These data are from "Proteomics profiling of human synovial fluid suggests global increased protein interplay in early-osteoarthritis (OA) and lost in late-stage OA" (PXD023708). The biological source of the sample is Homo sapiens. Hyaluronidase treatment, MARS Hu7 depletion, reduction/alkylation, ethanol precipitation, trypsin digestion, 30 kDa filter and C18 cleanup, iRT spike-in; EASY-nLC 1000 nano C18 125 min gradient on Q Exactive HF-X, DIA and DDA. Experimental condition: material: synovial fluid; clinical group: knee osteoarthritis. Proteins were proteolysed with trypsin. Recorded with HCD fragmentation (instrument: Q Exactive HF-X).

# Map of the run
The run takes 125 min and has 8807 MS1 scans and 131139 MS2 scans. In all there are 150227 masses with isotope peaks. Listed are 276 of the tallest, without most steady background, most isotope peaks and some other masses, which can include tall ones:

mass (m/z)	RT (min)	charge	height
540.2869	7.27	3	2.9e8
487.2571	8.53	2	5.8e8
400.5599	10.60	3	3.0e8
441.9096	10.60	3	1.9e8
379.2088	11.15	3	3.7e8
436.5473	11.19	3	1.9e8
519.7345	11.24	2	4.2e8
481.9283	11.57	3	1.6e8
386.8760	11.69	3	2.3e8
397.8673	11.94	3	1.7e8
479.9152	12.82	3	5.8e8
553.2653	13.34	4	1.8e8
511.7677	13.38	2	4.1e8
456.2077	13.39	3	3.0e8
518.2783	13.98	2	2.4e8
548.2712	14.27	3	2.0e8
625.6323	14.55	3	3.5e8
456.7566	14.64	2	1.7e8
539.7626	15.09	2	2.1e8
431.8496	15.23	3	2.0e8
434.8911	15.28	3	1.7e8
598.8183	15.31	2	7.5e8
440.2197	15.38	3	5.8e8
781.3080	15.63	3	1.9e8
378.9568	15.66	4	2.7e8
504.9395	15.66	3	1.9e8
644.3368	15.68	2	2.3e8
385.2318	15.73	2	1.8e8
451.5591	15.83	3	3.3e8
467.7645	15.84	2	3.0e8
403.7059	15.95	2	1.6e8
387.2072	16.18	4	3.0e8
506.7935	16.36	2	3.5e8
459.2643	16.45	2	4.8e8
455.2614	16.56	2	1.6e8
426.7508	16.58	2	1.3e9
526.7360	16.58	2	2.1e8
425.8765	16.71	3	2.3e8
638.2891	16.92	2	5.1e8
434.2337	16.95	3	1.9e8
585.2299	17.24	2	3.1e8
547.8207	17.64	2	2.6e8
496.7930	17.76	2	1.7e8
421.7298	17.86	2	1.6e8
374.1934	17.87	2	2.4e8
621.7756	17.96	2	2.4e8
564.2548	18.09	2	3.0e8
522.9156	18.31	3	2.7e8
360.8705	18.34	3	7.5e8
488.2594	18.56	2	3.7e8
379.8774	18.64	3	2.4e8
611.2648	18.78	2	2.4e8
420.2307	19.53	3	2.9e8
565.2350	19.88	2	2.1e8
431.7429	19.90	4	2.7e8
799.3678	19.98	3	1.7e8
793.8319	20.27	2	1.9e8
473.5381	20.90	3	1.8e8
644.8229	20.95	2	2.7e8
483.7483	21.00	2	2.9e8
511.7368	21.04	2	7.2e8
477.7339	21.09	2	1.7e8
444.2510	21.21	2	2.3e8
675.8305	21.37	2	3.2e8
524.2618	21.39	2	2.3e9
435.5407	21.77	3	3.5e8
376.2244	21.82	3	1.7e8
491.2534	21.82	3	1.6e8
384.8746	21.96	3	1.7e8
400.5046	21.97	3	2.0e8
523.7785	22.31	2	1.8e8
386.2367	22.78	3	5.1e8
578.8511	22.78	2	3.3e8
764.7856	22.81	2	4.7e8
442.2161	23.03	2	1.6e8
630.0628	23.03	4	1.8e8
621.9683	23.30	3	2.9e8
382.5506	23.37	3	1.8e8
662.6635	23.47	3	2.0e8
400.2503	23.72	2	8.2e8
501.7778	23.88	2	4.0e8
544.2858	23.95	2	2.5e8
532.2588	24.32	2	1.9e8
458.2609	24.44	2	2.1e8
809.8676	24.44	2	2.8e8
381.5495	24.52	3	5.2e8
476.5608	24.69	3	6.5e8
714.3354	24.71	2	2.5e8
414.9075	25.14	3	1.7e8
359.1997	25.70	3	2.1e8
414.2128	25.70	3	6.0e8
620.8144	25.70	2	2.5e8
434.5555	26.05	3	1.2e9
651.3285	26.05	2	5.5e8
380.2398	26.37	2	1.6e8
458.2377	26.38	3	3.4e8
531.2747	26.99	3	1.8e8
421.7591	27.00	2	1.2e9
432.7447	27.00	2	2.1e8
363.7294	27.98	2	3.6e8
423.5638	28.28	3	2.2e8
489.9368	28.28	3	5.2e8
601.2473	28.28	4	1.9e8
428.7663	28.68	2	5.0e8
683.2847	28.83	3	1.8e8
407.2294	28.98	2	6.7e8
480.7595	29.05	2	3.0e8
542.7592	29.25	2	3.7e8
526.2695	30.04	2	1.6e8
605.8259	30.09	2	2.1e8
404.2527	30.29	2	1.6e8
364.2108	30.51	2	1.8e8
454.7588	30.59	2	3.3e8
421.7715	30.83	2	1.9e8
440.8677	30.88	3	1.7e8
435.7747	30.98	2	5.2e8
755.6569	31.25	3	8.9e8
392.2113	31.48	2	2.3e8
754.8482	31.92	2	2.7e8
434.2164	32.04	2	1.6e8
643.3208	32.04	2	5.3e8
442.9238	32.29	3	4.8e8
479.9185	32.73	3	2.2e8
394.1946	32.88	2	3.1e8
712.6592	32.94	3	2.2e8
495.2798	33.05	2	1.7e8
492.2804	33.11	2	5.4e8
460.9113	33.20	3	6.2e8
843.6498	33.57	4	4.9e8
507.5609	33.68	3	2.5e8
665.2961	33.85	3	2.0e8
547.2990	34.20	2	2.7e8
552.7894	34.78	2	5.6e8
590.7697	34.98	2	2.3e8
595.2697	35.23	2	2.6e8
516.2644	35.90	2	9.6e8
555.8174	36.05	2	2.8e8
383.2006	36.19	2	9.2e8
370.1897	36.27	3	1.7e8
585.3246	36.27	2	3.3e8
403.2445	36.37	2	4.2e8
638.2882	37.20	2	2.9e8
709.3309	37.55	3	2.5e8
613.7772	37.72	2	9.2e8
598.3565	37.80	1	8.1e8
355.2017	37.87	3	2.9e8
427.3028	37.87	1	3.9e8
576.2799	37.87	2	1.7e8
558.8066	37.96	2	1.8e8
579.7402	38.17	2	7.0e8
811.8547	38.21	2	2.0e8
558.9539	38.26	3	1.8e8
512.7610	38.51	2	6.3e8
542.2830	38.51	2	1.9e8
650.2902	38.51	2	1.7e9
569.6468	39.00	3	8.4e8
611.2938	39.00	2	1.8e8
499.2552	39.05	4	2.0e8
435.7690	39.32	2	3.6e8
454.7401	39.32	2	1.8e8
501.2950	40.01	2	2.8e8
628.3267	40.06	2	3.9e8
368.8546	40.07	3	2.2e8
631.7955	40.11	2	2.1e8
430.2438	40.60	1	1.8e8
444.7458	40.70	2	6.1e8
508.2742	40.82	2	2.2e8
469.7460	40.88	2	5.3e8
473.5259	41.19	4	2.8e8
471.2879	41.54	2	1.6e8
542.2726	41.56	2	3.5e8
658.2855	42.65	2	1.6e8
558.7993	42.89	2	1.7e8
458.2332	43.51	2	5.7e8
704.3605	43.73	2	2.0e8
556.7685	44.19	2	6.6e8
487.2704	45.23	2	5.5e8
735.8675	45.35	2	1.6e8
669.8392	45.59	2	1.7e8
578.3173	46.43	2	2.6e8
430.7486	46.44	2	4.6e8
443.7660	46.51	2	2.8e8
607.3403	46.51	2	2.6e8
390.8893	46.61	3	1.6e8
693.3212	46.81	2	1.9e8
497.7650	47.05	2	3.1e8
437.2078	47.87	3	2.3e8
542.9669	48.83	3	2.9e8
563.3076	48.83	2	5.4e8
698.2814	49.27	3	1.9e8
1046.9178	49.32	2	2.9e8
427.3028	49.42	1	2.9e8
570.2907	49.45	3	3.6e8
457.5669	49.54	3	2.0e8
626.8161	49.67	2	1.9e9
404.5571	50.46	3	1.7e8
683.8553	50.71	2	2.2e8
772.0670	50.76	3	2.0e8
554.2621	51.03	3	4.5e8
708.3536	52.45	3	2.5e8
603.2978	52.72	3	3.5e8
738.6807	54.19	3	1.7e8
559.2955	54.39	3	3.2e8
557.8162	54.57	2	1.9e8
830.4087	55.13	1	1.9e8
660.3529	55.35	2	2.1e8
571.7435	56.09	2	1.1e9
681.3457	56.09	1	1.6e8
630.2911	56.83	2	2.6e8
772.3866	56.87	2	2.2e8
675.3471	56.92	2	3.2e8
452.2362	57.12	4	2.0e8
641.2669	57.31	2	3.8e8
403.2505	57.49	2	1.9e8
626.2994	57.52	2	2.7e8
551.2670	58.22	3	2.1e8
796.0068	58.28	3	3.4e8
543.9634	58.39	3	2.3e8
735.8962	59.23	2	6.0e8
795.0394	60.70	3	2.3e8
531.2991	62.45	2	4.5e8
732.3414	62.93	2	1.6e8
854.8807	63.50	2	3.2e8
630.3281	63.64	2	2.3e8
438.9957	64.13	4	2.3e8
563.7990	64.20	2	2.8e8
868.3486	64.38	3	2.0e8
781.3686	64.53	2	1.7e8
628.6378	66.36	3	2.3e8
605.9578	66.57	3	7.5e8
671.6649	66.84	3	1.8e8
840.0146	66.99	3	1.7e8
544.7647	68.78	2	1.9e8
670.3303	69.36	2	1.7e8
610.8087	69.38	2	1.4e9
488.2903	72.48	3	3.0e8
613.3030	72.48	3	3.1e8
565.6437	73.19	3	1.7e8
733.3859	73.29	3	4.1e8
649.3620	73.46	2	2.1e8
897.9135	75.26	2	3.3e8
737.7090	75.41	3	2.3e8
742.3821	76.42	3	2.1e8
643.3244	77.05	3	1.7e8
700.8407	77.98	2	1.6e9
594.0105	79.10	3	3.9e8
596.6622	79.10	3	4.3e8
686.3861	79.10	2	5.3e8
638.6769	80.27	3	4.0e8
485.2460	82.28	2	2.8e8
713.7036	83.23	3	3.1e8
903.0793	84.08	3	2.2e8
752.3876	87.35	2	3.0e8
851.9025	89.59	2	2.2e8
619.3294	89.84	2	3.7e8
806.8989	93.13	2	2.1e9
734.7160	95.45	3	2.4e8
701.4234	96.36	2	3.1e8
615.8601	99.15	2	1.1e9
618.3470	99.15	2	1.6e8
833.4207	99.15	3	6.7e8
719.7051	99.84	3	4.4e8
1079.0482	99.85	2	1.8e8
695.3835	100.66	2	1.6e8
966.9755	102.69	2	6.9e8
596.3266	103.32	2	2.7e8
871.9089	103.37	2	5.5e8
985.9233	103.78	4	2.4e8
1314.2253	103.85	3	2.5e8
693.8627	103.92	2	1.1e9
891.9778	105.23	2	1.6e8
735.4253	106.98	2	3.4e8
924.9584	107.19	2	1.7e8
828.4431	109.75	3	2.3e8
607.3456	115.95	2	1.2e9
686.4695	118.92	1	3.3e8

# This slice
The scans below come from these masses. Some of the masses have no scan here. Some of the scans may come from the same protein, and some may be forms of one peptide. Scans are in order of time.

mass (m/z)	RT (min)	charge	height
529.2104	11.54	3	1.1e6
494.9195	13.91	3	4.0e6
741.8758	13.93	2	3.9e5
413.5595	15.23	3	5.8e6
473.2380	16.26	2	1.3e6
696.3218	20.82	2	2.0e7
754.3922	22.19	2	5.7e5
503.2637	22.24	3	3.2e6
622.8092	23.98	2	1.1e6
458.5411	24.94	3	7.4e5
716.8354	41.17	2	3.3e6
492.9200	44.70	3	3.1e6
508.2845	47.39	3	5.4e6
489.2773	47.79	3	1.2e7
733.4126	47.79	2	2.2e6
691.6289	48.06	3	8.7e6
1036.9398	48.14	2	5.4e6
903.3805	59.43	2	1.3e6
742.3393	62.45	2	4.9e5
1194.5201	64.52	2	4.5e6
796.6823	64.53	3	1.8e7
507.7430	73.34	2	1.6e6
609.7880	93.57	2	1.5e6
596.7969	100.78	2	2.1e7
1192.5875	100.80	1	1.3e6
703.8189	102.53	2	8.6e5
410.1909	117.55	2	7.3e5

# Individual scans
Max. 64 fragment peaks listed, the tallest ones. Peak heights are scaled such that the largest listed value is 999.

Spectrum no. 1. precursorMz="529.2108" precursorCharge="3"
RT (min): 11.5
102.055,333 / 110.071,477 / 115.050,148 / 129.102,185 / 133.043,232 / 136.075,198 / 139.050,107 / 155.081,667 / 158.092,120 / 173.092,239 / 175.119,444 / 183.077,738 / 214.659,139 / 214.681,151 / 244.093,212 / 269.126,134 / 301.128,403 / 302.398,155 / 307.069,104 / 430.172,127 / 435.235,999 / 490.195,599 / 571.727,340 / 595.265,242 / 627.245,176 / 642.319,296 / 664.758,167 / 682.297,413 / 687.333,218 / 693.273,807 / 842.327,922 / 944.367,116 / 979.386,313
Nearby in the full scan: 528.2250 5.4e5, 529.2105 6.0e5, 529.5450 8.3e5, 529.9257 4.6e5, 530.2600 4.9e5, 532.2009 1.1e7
Candidates:
1) EAGGEYHC[+57.0215]SC[+57.0215]PYR (confidence 0.99)
Labelled peaks:
  102.06 a1
  110.07 imm H
  115.05 int GG
  133.04 imm C(cam)
  136.08 imm Y
  158.09 y1-NH3
  173.09 a2
  175.12 y1
  183.08 b2-H2O
  244.09 int GGE
  301.13 int YH
  430.17 int EYH
  435.24 y3
  490.20 y7^2+
  571.73 y8^2+
  595.27 y4
  627.25 y9-H2O^2+
  664.76 y10^2+
  682.30 y5
  693.27 y11^2+
  842.33 y6
  979.39 y7

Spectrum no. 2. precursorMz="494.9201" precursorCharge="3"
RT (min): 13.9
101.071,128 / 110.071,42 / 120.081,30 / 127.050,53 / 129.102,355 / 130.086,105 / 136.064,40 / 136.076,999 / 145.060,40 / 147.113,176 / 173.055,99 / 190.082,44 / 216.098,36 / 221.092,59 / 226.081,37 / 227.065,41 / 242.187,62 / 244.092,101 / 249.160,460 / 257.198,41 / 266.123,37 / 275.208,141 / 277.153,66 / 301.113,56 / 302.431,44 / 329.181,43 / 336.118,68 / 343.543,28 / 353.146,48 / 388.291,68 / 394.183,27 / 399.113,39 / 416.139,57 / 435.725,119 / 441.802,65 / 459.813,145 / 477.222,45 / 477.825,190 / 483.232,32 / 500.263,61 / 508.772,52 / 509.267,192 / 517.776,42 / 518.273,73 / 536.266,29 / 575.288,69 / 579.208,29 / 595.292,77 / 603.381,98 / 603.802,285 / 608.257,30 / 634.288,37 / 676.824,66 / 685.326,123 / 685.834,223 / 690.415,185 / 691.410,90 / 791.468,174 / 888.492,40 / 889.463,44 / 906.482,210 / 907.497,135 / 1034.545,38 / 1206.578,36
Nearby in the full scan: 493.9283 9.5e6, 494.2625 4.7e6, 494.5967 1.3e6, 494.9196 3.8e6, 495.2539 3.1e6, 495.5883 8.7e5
Candidates:
1) IYGN[+0.9840]QDTSSQLKK (confidence 0.98)
Labelled peaks:
  101.07 imm Q
  129.10 y1-H2O
  130.09 y1-NH3
  136.08 imm Y
  145.06 int GN[+0.9840]-CO
  147.11 y1
  173.06 int GN[+0.9840]
  216.10 int SQ
  221.09 int YG
  242.19 int LK
  244.09 int N[+0.9840]Q
  249.16 a2
  257.20 y2-H2O
  275.21 y2
  277.15 b2
  301.11 int GN[+0.9840]Q
  329.18 int SQL
  336.12 int YGN[+0.9840]
  388.29 y3
  416.14 int GN[+0.9840]QD
  508.77 y9-H2O^2+
  509.27 y9-NH3^2+
  517.78 y9^2+
  575.29 y10^2+
  595.29 y11-NH3^2+
  603.38 y5
  603.80 y11^2+
  676.82 y12-NH3^2+
  685.33 y12^2+
  690.42 y6
  791.47 y7
  888.49 y8-H2O
  889.46 y8-NH3
  906.48 y8
  1034.55 y9
  1206.58 y11

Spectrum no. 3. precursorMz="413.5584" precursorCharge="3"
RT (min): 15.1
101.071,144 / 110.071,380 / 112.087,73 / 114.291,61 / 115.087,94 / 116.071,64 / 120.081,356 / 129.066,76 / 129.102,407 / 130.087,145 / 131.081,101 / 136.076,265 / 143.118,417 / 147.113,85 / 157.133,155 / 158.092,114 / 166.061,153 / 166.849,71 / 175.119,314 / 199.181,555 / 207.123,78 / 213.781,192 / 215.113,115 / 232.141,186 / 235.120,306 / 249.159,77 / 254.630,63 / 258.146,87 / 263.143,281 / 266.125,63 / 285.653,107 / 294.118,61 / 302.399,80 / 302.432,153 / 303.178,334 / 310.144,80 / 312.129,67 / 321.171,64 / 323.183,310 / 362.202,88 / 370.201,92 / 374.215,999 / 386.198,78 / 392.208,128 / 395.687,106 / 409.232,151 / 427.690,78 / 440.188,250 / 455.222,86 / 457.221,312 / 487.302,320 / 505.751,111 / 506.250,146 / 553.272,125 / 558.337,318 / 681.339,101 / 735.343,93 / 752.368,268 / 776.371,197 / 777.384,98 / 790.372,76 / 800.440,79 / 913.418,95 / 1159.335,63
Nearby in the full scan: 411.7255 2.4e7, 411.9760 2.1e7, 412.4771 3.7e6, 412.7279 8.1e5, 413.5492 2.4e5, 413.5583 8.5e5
Candidates:
1) SSHQLQALAAGR (confidence 0.99)
Labelled peaks:
  101.07 imm Q
  110.07 imm H
  112.09 imm R-NH3
  158.09 y1-NH3
  175.12 y1
  215.11 y2-NH3
  232.14 y2
  294.12 b3-H2O
  303.18 y3
  312.13 b3
  374.22 y4
  440.19 b4
  487.30 y5
  553.27 b5
  558.34 y6
  681.34 b6
  735.34 b7-NH3
  752.37 b7

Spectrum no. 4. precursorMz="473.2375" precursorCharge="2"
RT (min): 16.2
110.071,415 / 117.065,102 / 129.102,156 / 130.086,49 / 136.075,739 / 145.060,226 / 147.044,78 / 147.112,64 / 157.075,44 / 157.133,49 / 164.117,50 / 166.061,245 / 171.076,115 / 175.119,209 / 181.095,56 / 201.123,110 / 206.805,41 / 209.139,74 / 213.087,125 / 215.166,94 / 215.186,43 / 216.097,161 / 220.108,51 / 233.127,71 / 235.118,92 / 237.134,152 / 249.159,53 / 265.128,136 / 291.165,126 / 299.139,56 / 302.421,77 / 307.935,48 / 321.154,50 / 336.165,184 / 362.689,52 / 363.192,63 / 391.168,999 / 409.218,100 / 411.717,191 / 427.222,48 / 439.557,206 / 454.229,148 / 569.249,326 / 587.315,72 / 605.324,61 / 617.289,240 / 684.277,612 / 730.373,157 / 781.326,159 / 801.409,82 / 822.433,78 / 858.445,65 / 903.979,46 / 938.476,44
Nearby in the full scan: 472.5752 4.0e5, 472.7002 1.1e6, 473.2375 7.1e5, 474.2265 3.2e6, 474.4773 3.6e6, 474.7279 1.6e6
Candidates:
1) SGALYYGSK (confidence 0.99)
Labelled peaks:
  117.07 a2
  129.10 y1-H2O
  130.09 y1-NH3
  136.08 imm Y
  145.06 b2
  147.11 y1
  216.10 b3
  291.17 y3
  454.23 y4
  617.29 y5
  730.37 y6
  801.41 y7

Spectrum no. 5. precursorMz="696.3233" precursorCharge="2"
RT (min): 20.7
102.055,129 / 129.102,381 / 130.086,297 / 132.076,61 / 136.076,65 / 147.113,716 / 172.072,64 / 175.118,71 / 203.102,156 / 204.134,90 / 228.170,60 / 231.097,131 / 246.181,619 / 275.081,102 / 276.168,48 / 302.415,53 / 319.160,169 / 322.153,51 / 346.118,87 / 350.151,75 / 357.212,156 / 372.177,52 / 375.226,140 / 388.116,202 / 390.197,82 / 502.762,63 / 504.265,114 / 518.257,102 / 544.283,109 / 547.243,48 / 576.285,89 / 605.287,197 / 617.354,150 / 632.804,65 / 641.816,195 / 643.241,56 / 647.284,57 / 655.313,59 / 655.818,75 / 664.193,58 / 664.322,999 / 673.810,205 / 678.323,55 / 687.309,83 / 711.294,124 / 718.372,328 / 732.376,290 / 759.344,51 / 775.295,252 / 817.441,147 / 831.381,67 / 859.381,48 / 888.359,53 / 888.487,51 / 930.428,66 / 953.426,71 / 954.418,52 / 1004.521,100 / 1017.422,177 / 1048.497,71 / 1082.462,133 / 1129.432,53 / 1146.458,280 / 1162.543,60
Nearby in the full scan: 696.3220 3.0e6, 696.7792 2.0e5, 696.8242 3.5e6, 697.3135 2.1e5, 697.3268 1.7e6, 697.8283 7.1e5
Candidates: no peptide assigned

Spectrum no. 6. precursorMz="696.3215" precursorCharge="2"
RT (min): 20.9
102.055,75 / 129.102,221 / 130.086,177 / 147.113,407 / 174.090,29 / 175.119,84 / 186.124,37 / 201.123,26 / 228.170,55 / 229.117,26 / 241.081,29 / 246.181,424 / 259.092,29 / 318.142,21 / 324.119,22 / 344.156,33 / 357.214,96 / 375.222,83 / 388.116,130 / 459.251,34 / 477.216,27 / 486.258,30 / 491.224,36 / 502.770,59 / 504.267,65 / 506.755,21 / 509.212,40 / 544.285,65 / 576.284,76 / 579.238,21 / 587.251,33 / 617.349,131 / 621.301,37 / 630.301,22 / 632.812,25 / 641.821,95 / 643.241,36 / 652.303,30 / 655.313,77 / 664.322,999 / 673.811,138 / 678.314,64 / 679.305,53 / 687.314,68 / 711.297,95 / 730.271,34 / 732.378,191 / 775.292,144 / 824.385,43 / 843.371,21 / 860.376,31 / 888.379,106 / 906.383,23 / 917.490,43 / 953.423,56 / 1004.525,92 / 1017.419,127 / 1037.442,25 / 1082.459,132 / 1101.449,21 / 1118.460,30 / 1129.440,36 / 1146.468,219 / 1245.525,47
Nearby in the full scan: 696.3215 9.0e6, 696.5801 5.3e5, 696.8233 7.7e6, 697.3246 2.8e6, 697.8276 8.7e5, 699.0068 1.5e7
Candidates: unassigned

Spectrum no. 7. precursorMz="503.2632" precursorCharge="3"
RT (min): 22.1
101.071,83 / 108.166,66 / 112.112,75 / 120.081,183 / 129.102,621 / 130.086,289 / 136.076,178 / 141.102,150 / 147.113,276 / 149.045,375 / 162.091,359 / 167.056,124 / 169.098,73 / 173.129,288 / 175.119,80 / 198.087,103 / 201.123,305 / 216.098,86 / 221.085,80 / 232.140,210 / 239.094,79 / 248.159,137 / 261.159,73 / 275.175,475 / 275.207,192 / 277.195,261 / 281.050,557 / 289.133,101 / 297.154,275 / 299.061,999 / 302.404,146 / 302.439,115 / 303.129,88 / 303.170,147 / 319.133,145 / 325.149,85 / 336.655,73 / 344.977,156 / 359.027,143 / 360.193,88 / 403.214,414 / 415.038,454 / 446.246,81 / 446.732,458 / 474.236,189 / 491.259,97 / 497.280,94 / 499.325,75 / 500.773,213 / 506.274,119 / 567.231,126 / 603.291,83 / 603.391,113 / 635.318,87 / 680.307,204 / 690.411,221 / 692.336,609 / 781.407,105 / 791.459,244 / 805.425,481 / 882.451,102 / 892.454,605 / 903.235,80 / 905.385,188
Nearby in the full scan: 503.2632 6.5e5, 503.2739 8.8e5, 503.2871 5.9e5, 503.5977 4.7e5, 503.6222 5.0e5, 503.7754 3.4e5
Relative to scan 2, this peptide measures about 25.03 Da heavier. The peaks in common include that scan's y1, y2, y5, y6 and y7.
Candidates:
1) [+26.0157]-IYGNQDTSSQLKK (confidence 0.85)
Labelled peaks:
  101.07 imm Q
  112.11 a1
  129.10 y1-H2O
  130.09 y1-NH3
  136.08 imm Y
  147.11 y1
  275.18 a2
  275.21 y2
  303.17 b2
  360.19 b3
  474.24 b4
  499.33 y4-NH3
  603.39 y5
  690.41 y6
  791.46 y7
  905.39 b8

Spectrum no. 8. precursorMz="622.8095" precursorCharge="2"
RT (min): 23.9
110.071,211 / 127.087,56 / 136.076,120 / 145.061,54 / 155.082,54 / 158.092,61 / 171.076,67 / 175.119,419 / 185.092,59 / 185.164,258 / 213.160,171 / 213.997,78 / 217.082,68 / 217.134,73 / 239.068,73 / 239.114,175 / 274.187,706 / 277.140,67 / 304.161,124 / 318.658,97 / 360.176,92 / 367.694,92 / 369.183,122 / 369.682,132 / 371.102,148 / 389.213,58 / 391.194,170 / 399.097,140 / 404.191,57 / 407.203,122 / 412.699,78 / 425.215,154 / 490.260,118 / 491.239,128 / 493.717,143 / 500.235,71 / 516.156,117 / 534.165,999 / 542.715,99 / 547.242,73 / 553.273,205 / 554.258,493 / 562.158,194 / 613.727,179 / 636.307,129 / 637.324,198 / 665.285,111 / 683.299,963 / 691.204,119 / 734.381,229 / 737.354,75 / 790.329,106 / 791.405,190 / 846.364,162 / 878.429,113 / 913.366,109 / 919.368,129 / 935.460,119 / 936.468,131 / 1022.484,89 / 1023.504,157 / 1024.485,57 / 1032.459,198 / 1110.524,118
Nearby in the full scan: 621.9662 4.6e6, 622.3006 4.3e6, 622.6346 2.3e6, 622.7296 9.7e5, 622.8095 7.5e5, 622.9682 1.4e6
Candidates:
1) LVIENEAGDER (confidence 0.90)
Labelled peaks:
  158.09 y1-NH3
  175.12 y1
  185.16 a2
  213.16 b2
  304.16 y2
  547.24 y5
  790.33 y7
  919.37 y8
  1032.46 y9

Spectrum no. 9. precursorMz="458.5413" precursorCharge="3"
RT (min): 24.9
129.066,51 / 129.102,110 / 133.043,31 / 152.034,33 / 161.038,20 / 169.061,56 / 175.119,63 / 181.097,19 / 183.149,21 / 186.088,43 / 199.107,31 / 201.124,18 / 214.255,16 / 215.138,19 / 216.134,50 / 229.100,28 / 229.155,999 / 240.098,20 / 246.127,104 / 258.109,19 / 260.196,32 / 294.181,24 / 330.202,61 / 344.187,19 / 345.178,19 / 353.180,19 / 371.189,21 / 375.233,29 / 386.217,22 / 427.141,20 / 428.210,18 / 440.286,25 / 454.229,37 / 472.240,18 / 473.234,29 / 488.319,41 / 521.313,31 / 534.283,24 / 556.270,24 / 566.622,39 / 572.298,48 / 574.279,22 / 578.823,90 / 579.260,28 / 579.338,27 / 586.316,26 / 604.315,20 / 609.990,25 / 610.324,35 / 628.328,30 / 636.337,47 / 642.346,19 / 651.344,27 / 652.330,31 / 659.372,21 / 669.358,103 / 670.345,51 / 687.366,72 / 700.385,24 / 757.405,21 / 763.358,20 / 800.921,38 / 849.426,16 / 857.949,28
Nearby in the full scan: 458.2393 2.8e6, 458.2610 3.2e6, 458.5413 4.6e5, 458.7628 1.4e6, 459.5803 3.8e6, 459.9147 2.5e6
Candidates:
1) HC[+57.0215]EIAPSPC[+57.0215]FR (confidence 0.90)
Labelled peaks:
  133.04 imm C(cam)
  175.12 y1
  427.14 b3
  579.26 y4
  763.36 y6

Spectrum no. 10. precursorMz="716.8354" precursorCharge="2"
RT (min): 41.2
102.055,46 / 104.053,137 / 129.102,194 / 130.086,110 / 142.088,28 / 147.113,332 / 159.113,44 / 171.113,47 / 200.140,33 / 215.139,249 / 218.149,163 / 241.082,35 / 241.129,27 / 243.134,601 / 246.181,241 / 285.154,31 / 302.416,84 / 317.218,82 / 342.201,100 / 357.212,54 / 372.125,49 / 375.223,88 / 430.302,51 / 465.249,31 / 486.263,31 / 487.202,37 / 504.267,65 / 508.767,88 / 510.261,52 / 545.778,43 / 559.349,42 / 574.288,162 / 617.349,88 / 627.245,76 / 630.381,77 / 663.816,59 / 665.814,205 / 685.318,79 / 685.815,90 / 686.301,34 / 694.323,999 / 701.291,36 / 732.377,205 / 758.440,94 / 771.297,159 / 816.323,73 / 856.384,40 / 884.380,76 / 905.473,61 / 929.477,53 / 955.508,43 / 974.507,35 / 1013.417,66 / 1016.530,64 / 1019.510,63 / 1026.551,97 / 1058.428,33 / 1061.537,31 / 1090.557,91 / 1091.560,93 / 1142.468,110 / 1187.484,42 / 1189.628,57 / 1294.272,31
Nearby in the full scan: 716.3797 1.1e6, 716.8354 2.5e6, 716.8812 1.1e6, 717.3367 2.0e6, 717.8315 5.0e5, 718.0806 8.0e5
Candidates:
1) DPEK[+57.0215]PEASM[+15.9949]EVK (confidence 0.20)
2) [+57.0215]-DPEKPEASM[+15.9949]EVK (confidence 0.05)
Labelled peaks for the first candidate:
  102.06 imm E
  104.05 imm M
  129.10 y1-H2O
  130.09 y1-NH3
  147.11 y1
  246.18 y2
  357.21 y3-H2O
  375.22 y3
  1187.48 b10

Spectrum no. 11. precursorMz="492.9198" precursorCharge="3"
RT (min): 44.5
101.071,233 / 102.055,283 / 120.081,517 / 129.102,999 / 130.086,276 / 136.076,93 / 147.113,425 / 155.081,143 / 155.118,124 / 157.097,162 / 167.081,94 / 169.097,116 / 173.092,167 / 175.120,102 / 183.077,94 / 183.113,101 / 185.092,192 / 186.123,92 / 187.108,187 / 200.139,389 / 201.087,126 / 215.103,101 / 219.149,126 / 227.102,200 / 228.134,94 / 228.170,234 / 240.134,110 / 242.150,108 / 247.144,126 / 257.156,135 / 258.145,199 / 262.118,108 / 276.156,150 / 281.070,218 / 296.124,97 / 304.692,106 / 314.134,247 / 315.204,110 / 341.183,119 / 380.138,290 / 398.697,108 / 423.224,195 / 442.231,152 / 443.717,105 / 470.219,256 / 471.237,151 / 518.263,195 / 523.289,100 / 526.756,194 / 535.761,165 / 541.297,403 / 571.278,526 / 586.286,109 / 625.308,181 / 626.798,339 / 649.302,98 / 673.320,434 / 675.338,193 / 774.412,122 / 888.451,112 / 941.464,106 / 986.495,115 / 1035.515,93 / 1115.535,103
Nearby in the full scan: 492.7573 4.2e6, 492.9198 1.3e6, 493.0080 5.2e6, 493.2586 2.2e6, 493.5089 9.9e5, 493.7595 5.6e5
Candidates:
1) NIDVFNVEDQKR (confidence 0.99)
Labelled peaks:
  101.07 imm Q
  102.06 imm E
  120.08 imm F
  175.12 y1
  200.14 a2
  228.13 b2
  442.23 b4
  518.26 y8^2+
  571.28 b5-H2O
  625.31 y10^2+
  675.34 y5
  774.41 y6
  888.45 y7
  1035.52 y8

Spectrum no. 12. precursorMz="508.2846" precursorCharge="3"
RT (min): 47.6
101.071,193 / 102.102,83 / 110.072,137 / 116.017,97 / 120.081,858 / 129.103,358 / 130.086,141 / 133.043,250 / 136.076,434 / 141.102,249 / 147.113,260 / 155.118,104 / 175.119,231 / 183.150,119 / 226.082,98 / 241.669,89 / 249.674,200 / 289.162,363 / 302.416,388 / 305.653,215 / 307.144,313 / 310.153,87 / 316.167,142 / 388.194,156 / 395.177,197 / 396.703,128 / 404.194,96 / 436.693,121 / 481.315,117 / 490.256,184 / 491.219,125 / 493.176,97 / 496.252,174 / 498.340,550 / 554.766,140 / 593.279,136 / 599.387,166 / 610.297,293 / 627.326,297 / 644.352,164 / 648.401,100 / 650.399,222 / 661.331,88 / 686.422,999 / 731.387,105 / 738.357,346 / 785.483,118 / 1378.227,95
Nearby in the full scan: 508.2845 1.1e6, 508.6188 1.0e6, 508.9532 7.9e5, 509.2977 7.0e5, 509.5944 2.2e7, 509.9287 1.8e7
Candidates:
1) K[+57.0215]FYNQVSTPLLR (confidence 0.40)
2) [+57.0215]-KFYNQVSTPLLR (confidence 0.15)
Labelled peaks for the first candidate:
  101.07 imm Q
  120.08 imm F
  136.08 imm Y
  175.12 y1
  249.67 y4^2+
  305.65 b4^2+
  316.17 b2-NH3
  481.32 y4-NH3
  496.25 b3
  498.34 y4
  599.39 y5
  610.30 b4
  686.42 y6
  738.36 b5
  785.48 y7

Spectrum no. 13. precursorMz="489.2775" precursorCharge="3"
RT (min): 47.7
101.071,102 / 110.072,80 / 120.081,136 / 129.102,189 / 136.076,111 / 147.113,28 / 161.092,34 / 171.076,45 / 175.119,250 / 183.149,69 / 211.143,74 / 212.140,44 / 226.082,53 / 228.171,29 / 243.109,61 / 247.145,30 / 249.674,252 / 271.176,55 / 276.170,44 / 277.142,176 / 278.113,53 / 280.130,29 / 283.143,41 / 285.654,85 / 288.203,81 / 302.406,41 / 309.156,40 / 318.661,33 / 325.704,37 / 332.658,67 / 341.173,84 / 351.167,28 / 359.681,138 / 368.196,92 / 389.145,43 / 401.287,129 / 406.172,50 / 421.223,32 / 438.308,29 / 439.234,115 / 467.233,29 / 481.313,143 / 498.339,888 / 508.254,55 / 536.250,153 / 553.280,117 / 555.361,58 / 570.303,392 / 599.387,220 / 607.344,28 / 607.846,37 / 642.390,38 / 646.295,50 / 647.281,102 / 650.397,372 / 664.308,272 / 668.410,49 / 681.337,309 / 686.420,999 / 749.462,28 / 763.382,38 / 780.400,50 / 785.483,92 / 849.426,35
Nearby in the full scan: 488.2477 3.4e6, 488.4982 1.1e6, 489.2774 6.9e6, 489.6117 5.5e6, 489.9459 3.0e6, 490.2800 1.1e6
Candidates:
1) KFYNQVSTPLLR (confidence 0.99)
Labelled peaks:
  101.07 imm Q
  120.08 imm F
  136.08 imm Y
  175.12 y1
  183.15 int PL-CO
  211.14 int PL
  243.11 int NQ
  249.67 y4^2+
  271.18 y2-NH3
  276.17 b2
  277.14 b4^2+
  278.11 int YN
  288.20 y2
  332.66 b5-NH3^2+
  341.17 b5^2+
  401.29 y3
  406.17 int YNQ
  421.22 b3-H2O
  439.23 b3
  481.31 y4-NH3
  498.34 y4
  536.25 b4-NH3
  553.28 b4
  599.39 y5
  664.31 b5-NH3
  668.41 y6-H2O
  681.34 b5
  686.42 y6
  763.38 b6-NH3
  780.40 b6
  785.48 y7
  849.43 b7-H2O

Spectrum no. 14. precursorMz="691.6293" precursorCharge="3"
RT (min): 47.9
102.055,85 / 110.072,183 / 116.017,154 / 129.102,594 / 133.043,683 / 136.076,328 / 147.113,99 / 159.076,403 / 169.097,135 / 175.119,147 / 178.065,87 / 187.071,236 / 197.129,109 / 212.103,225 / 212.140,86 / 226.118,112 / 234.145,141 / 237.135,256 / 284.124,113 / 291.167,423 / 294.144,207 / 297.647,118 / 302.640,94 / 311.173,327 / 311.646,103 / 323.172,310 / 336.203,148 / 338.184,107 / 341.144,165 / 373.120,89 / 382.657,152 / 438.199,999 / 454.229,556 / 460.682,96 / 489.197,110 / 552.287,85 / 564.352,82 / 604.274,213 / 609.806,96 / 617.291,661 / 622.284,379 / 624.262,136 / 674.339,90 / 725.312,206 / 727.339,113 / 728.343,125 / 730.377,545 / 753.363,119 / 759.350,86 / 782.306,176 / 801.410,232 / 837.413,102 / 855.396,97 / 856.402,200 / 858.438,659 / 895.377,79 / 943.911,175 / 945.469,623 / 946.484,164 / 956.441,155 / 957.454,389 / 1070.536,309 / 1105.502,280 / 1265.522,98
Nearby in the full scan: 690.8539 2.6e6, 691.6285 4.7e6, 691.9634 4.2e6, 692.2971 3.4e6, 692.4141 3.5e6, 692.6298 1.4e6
Against scan 4, the neutral mass is about 1127.41 Da heavier. Shared peaks include that scan's y1, y3, y4, y5, y6 and y7.
Candidates:
1) DAPPQDPSC[+57.0215]C[+57.0215]SGALYYGSK (confidence 0.99)
Labelled peaks:
  129.10 y1-H2O
  133.04 imm C(cam)
  136.08 imm Y
  147.11 y1
  159.08 a2
  169.10 int AP
  187.07 b2
  226.12 int PQ
  234.15 y2
  284.12 b3
  291.17 y3
  323.17 int PPQ
  341.14 int PQD
  438.20 int PPQD
  454.23 y4
  617.29 y5
  622.28 int PPQDPS
  624.26 b6
  725.31 y13^2+
  730.38 y6
  801.41 y7
  858.44 y8
  895.38 y16^2+
  943.91 y17^2+
  945.47 y9
  1105.50 y10
  1265.52 y11

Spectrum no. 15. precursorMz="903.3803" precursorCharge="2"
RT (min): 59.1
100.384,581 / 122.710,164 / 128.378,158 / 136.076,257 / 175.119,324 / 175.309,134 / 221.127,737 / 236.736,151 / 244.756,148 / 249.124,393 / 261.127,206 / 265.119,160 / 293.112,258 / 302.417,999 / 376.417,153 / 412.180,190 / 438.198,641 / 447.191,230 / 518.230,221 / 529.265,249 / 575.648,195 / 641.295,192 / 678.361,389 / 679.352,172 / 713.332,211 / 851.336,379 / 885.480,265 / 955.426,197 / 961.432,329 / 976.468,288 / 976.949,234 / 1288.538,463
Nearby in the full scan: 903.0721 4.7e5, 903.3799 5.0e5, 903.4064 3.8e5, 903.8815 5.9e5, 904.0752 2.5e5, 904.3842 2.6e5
Candidates:
1) M[+15.9949]LADAPPQDPSC[+57.0215]C[+57.0215]SGAL (confidence 0.80)
Labelled peaks:
  261.13 b2
  447.19 b4
  518.23 b5
  851.34 y8
  955.43 b9
  1288.54 y12

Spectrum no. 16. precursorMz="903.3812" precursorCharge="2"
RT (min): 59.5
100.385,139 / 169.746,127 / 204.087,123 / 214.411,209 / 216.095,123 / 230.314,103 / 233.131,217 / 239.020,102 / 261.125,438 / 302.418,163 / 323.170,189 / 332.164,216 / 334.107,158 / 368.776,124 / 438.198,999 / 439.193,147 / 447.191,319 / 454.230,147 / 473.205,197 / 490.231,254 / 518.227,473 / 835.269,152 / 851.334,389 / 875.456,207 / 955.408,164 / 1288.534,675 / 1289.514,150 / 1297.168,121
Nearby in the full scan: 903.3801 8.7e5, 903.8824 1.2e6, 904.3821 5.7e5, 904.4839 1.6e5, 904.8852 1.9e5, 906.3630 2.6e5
Candidates:
1) M[+15.9949]LADAPPQDPSC[+57.0215]C[+57.0215]SGAL (confidence 0.85)
Labelled peaks:
  233.13 a2
  261.13 b2
  323.17 int PPQ
  332.16 b3
  438.20 int PPQD
  447.19 b4
  454.23 b5-CH4SO
  490.23 a5
  518.23 b5
  851.33 y8
  955.41 b9
  1288.53 y12

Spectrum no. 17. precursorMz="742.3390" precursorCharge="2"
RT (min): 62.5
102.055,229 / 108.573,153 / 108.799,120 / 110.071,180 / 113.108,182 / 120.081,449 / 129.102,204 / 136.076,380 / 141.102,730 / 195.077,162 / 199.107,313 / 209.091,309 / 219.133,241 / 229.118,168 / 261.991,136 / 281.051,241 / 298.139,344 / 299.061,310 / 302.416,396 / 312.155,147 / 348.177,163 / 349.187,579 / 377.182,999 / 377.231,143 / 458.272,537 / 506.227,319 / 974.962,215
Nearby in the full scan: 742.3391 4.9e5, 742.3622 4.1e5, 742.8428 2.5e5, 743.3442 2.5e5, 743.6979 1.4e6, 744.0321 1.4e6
Candidates: no peptide assigned

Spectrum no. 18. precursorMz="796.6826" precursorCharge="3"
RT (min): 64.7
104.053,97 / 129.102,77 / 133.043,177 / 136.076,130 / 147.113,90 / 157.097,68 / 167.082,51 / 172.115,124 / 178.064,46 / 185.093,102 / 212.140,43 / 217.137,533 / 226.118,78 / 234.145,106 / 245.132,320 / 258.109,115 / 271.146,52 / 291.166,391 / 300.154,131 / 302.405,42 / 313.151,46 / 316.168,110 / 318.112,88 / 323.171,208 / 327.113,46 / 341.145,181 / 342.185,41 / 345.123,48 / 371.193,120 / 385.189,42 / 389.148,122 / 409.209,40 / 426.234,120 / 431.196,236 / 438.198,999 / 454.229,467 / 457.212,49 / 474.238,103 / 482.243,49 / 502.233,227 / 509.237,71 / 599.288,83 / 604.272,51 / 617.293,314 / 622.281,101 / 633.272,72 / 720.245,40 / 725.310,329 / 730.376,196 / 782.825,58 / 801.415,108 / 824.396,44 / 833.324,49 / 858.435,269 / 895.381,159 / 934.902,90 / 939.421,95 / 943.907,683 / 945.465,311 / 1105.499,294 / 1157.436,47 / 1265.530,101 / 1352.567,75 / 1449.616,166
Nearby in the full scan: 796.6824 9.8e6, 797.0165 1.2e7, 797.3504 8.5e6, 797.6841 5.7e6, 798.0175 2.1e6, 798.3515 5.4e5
Compared with scan 14, the neutral mass is about 315.16 Da heavier. Shared peaks include that scan's y7, y8, y9, y10, y11, y13^2+, y16^2+ and y17^2+. Moved by the same mass: that scan's b2 to 502.23 (b5 here), b3 to 599.29 (b6 here), b6 to 939.42 (b9 here).
Candidates:
1) MLADAPPQDPSC[+57.0215]C[+57.0215]SGALYYGSK (confidence 0.99)
Labelled peaks:
  104.05 imm M
  129.10 y1-H2O
  133.04 imm C(cam)
  136.08 imm Y
  147.11 y1
  157.10 int PS-CO
  167.08 int PS-H2O
  185.09 int PS
  217.14 a2
  226.12 int PQ
  234.15 y2
  245.13 b2
  258.11 int ADA
  291.17 y3
  300.15 int LAD
  316.17 b3
  323.17 int PPQ
  327.11 int PSC[+57.0215]-H2O
  341.15 int PQD
  345.12 int PSC[+57.0215]
  371.19 int LADA
  431.20 b4
  438.20 int PPQD
  454.23 y4
  474.24 a5
  502.23 b5
  599.29 b6
  617.29 y5
  622.28 int PPQDPS
  633.27 y11^2+
  725.31 y13^2+
  730.38 y6
  782.83 y14^2+
  801.42 y7
  824.40 b8
  858.44 y8
  895.38 y16^2+
  934.90 y17-H2O^2+
  939.42 b9
  943.91 y17^2+
  945.47 y9
  1105.50 y10
  1265.53 y11
  1352.57 y12
  1449.62 y13

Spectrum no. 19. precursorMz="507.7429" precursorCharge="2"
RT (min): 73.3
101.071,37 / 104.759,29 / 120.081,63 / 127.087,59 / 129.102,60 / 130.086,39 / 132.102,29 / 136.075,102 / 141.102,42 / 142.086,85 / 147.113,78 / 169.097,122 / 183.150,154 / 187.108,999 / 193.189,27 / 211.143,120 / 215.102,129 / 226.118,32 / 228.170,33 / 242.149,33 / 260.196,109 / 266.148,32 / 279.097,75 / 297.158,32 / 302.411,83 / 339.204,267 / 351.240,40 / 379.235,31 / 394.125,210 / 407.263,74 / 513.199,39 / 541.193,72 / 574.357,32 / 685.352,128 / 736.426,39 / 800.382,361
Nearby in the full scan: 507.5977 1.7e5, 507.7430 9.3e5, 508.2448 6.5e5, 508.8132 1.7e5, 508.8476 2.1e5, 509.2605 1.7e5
Candidates:
1) DVDYDFLK (confidence 0.99)
Labelled peaks:
  120.08 imm F
  129.10 y1-H2O
  130.09 y1-NH3
  136.08 imm Y
  147.11 y1
  187.11 a2
  215.10 b2
  260.20 y2
  279.10 int DY
  394.13 int DYD
  407.26 y3
  541.19 int DYDF
  685.35 y5
  800.38 y6

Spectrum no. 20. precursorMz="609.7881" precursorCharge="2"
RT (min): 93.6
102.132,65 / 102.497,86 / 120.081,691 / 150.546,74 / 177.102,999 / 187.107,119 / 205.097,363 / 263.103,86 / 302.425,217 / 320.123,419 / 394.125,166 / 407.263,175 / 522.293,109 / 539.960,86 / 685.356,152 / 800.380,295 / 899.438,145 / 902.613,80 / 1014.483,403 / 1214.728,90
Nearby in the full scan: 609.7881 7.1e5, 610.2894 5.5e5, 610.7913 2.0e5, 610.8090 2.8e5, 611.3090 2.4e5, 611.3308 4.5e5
Against scan 19, this peptide measures about 204.09 Da heavier. Shared peaks include that scan's y3, y5 and y6.
Candidates:
1) GFDVDYDFLK (confidence 0.99)
Labelled peaks:
  120.08 imm F
  177.10 a2
  205.10 b2
  263.10 int FD
  320.12 b3
  394.13 int DYD
  407.26 y3
  522.29 y4
  685.36 y5
  800.38 y6
  899.44 y7
  1014.48 y8

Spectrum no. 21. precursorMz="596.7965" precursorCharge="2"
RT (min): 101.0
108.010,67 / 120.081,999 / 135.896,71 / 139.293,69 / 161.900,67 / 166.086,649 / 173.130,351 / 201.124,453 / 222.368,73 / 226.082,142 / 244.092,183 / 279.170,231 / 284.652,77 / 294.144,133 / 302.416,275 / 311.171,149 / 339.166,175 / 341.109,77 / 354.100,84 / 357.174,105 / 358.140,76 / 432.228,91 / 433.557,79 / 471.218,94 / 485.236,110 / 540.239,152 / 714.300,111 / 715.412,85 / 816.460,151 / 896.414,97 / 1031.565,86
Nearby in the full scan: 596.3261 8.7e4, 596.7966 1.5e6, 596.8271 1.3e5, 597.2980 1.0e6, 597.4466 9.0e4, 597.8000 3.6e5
Candidates:
1) ENIQDNISLF (confidence 0.99)
Labelled peaks:
  120.08 imm F
  166.09 y1
  173.13 int IS-CO
  201.12 int IS
  226.08 b2-H2O
  244.09 b2
  279.17 y2
  339.17 b3-H2O
  357.17 b3
  471.22 int NIQD
  485.24 b4
  714.30 b6
  896.41 b8-H2O

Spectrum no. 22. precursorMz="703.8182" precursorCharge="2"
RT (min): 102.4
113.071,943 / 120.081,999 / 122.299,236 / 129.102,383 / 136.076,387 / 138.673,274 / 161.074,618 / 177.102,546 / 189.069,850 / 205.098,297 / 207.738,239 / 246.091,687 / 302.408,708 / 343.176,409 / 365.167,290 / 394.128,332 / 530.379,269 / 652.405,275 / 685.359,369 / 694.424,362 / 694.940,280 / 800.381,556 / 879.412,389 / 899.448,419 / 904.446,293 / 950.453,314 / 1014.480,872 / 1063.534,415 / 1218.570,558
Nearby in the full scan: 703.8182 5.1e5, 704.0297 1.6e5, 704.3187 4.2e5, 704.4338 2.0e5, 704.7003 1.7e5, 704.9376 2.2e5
Compared with scan 20, the neutral mass is about 188.06 Da heavier. The peaks in common include scan 20's y5, y6, y7 and y8.
Candidates:
1) GMGFDVDYDFLK (confidence 0.99)
Labelled peaks:
  120.08 imm F
  129.10 y1-H2O
  136.08 imm Y
  161.07 a2
  177.10 int GF-CO
  189.07 b2
  205.10 int GF
  246.09 b3
  685.36 y5
  800.38 y6
  899.45 y7
  1014.48 y8
  1218.57 y10

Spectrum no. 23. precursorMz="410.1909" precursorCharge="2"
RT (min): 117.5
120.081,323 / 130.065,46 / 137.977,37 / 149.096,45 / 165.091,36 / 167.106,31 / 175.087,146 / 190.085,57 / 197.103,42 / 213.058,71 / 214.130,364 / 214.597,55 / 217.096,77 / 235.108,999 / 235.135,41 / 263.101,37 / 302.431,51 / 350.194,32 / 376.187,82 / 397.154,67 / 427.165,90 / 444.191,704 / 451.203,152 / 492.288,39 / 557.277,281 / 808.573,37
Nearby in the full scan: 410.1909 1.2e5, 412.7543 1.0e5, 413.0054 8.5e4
Candidates: unidentified

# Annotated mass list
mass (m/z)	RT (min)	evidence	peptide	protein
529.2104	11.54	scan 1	EAGGEYHC[+57.0215]SC[+57.0215]PYR	SNED1
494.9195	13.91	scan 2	IYGN[+0.9840]QDTSSQLKK	ITIH2
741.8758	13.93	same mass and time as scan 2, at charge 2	IYGN[+0.9840]QDTSSQLKK	ITIH2
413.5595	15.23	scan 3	SSHQLQALAAGR	SNED1
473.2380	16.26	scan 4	SGALYYGSK	ITIH2
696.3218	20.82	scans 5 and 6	unknown	-
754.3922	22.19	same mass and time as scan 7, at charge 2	[+26.0157]-IYGNQDTSSQLKK	ITIH2
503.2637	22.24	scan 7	[+26.0157]-IYGNQDTSSQLKK	ITIH2
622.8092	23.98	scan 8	LVIENEAGDER	ITIH2
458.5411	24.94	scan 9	HC[+57.0215]EIAPSPC[+57.0215]FR	SNED1
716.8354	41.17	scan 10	DPEK[+57.0215]PEASM[+15.9949]EVK (only a guess)	ITIH2, if the peptide is right
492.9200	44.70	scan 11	NIDVFNVEDQKR	GOLM1
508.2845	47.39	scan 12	K[+57.0215]FYNQVSTPLLR (only a guess)	ITIH2, if the peptide is right
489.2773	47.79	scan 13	KFYNQVSTPLLR	ITIH2
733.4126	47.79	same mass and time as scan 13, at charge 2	KFYNQVSTPLLR	ITIH2
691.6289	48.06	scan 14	DAPPQDPSC[+57.0215]C[+57.0215]SGALYYGSK	ITIH2
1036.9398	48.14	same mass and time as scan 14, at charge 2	DAPPQDPSC[+57.0215]C[+57.0215]SGALYYGSK	ITIH2
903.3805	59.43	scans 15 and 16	M[+15.9949]LADAPPQDPSC[+57.0215]C[+57.0215]SGAL	ITIH2
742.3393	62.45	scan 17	unknown	-
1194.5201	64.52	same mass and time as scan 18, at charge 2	MLADAPPQDPSC[+57.0215]C[+57.0215]SGALYYGSK	ITIH2
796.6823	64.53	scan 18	MLADAPPQDPSC[+57.0215]C[+57.0215]SGALYYGSK	ITIH2
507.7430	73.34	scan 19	DVDYDFLK	ITIH2
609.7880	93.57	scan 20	GFDVDYDFLK	ITIH2
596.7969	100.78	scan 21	ENIQDNISLF	ITIH2
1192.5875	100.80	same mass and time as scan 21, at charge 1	ENIQDNISLF	ITIH2
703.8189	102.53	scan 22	GMGFDVDYDFLK	ITIH2
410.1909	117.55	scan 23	unknown	-

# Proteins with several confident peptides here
- Scans 1, 3 and 9: 3 peptides of Sushi, nidogen and EGF-like domain-containing protein 1 (SNED1, Q8TER0). These scans cover residues 597-609, 653-663 and 963-974 of its 1413 residues.
- Scans 2, 4, 7, 8, 13, 14, 16, 18, 19, 20, 21 and 22: 11 peptides of Inter-alpha-trypsin inhibitor heavy chain H2 (ITIH2, P19823). These scans cover residues 440-449, 452-463, 476-499 and 628-660 of its 946 residues. Scans 10, 12 and 15 may belong here too.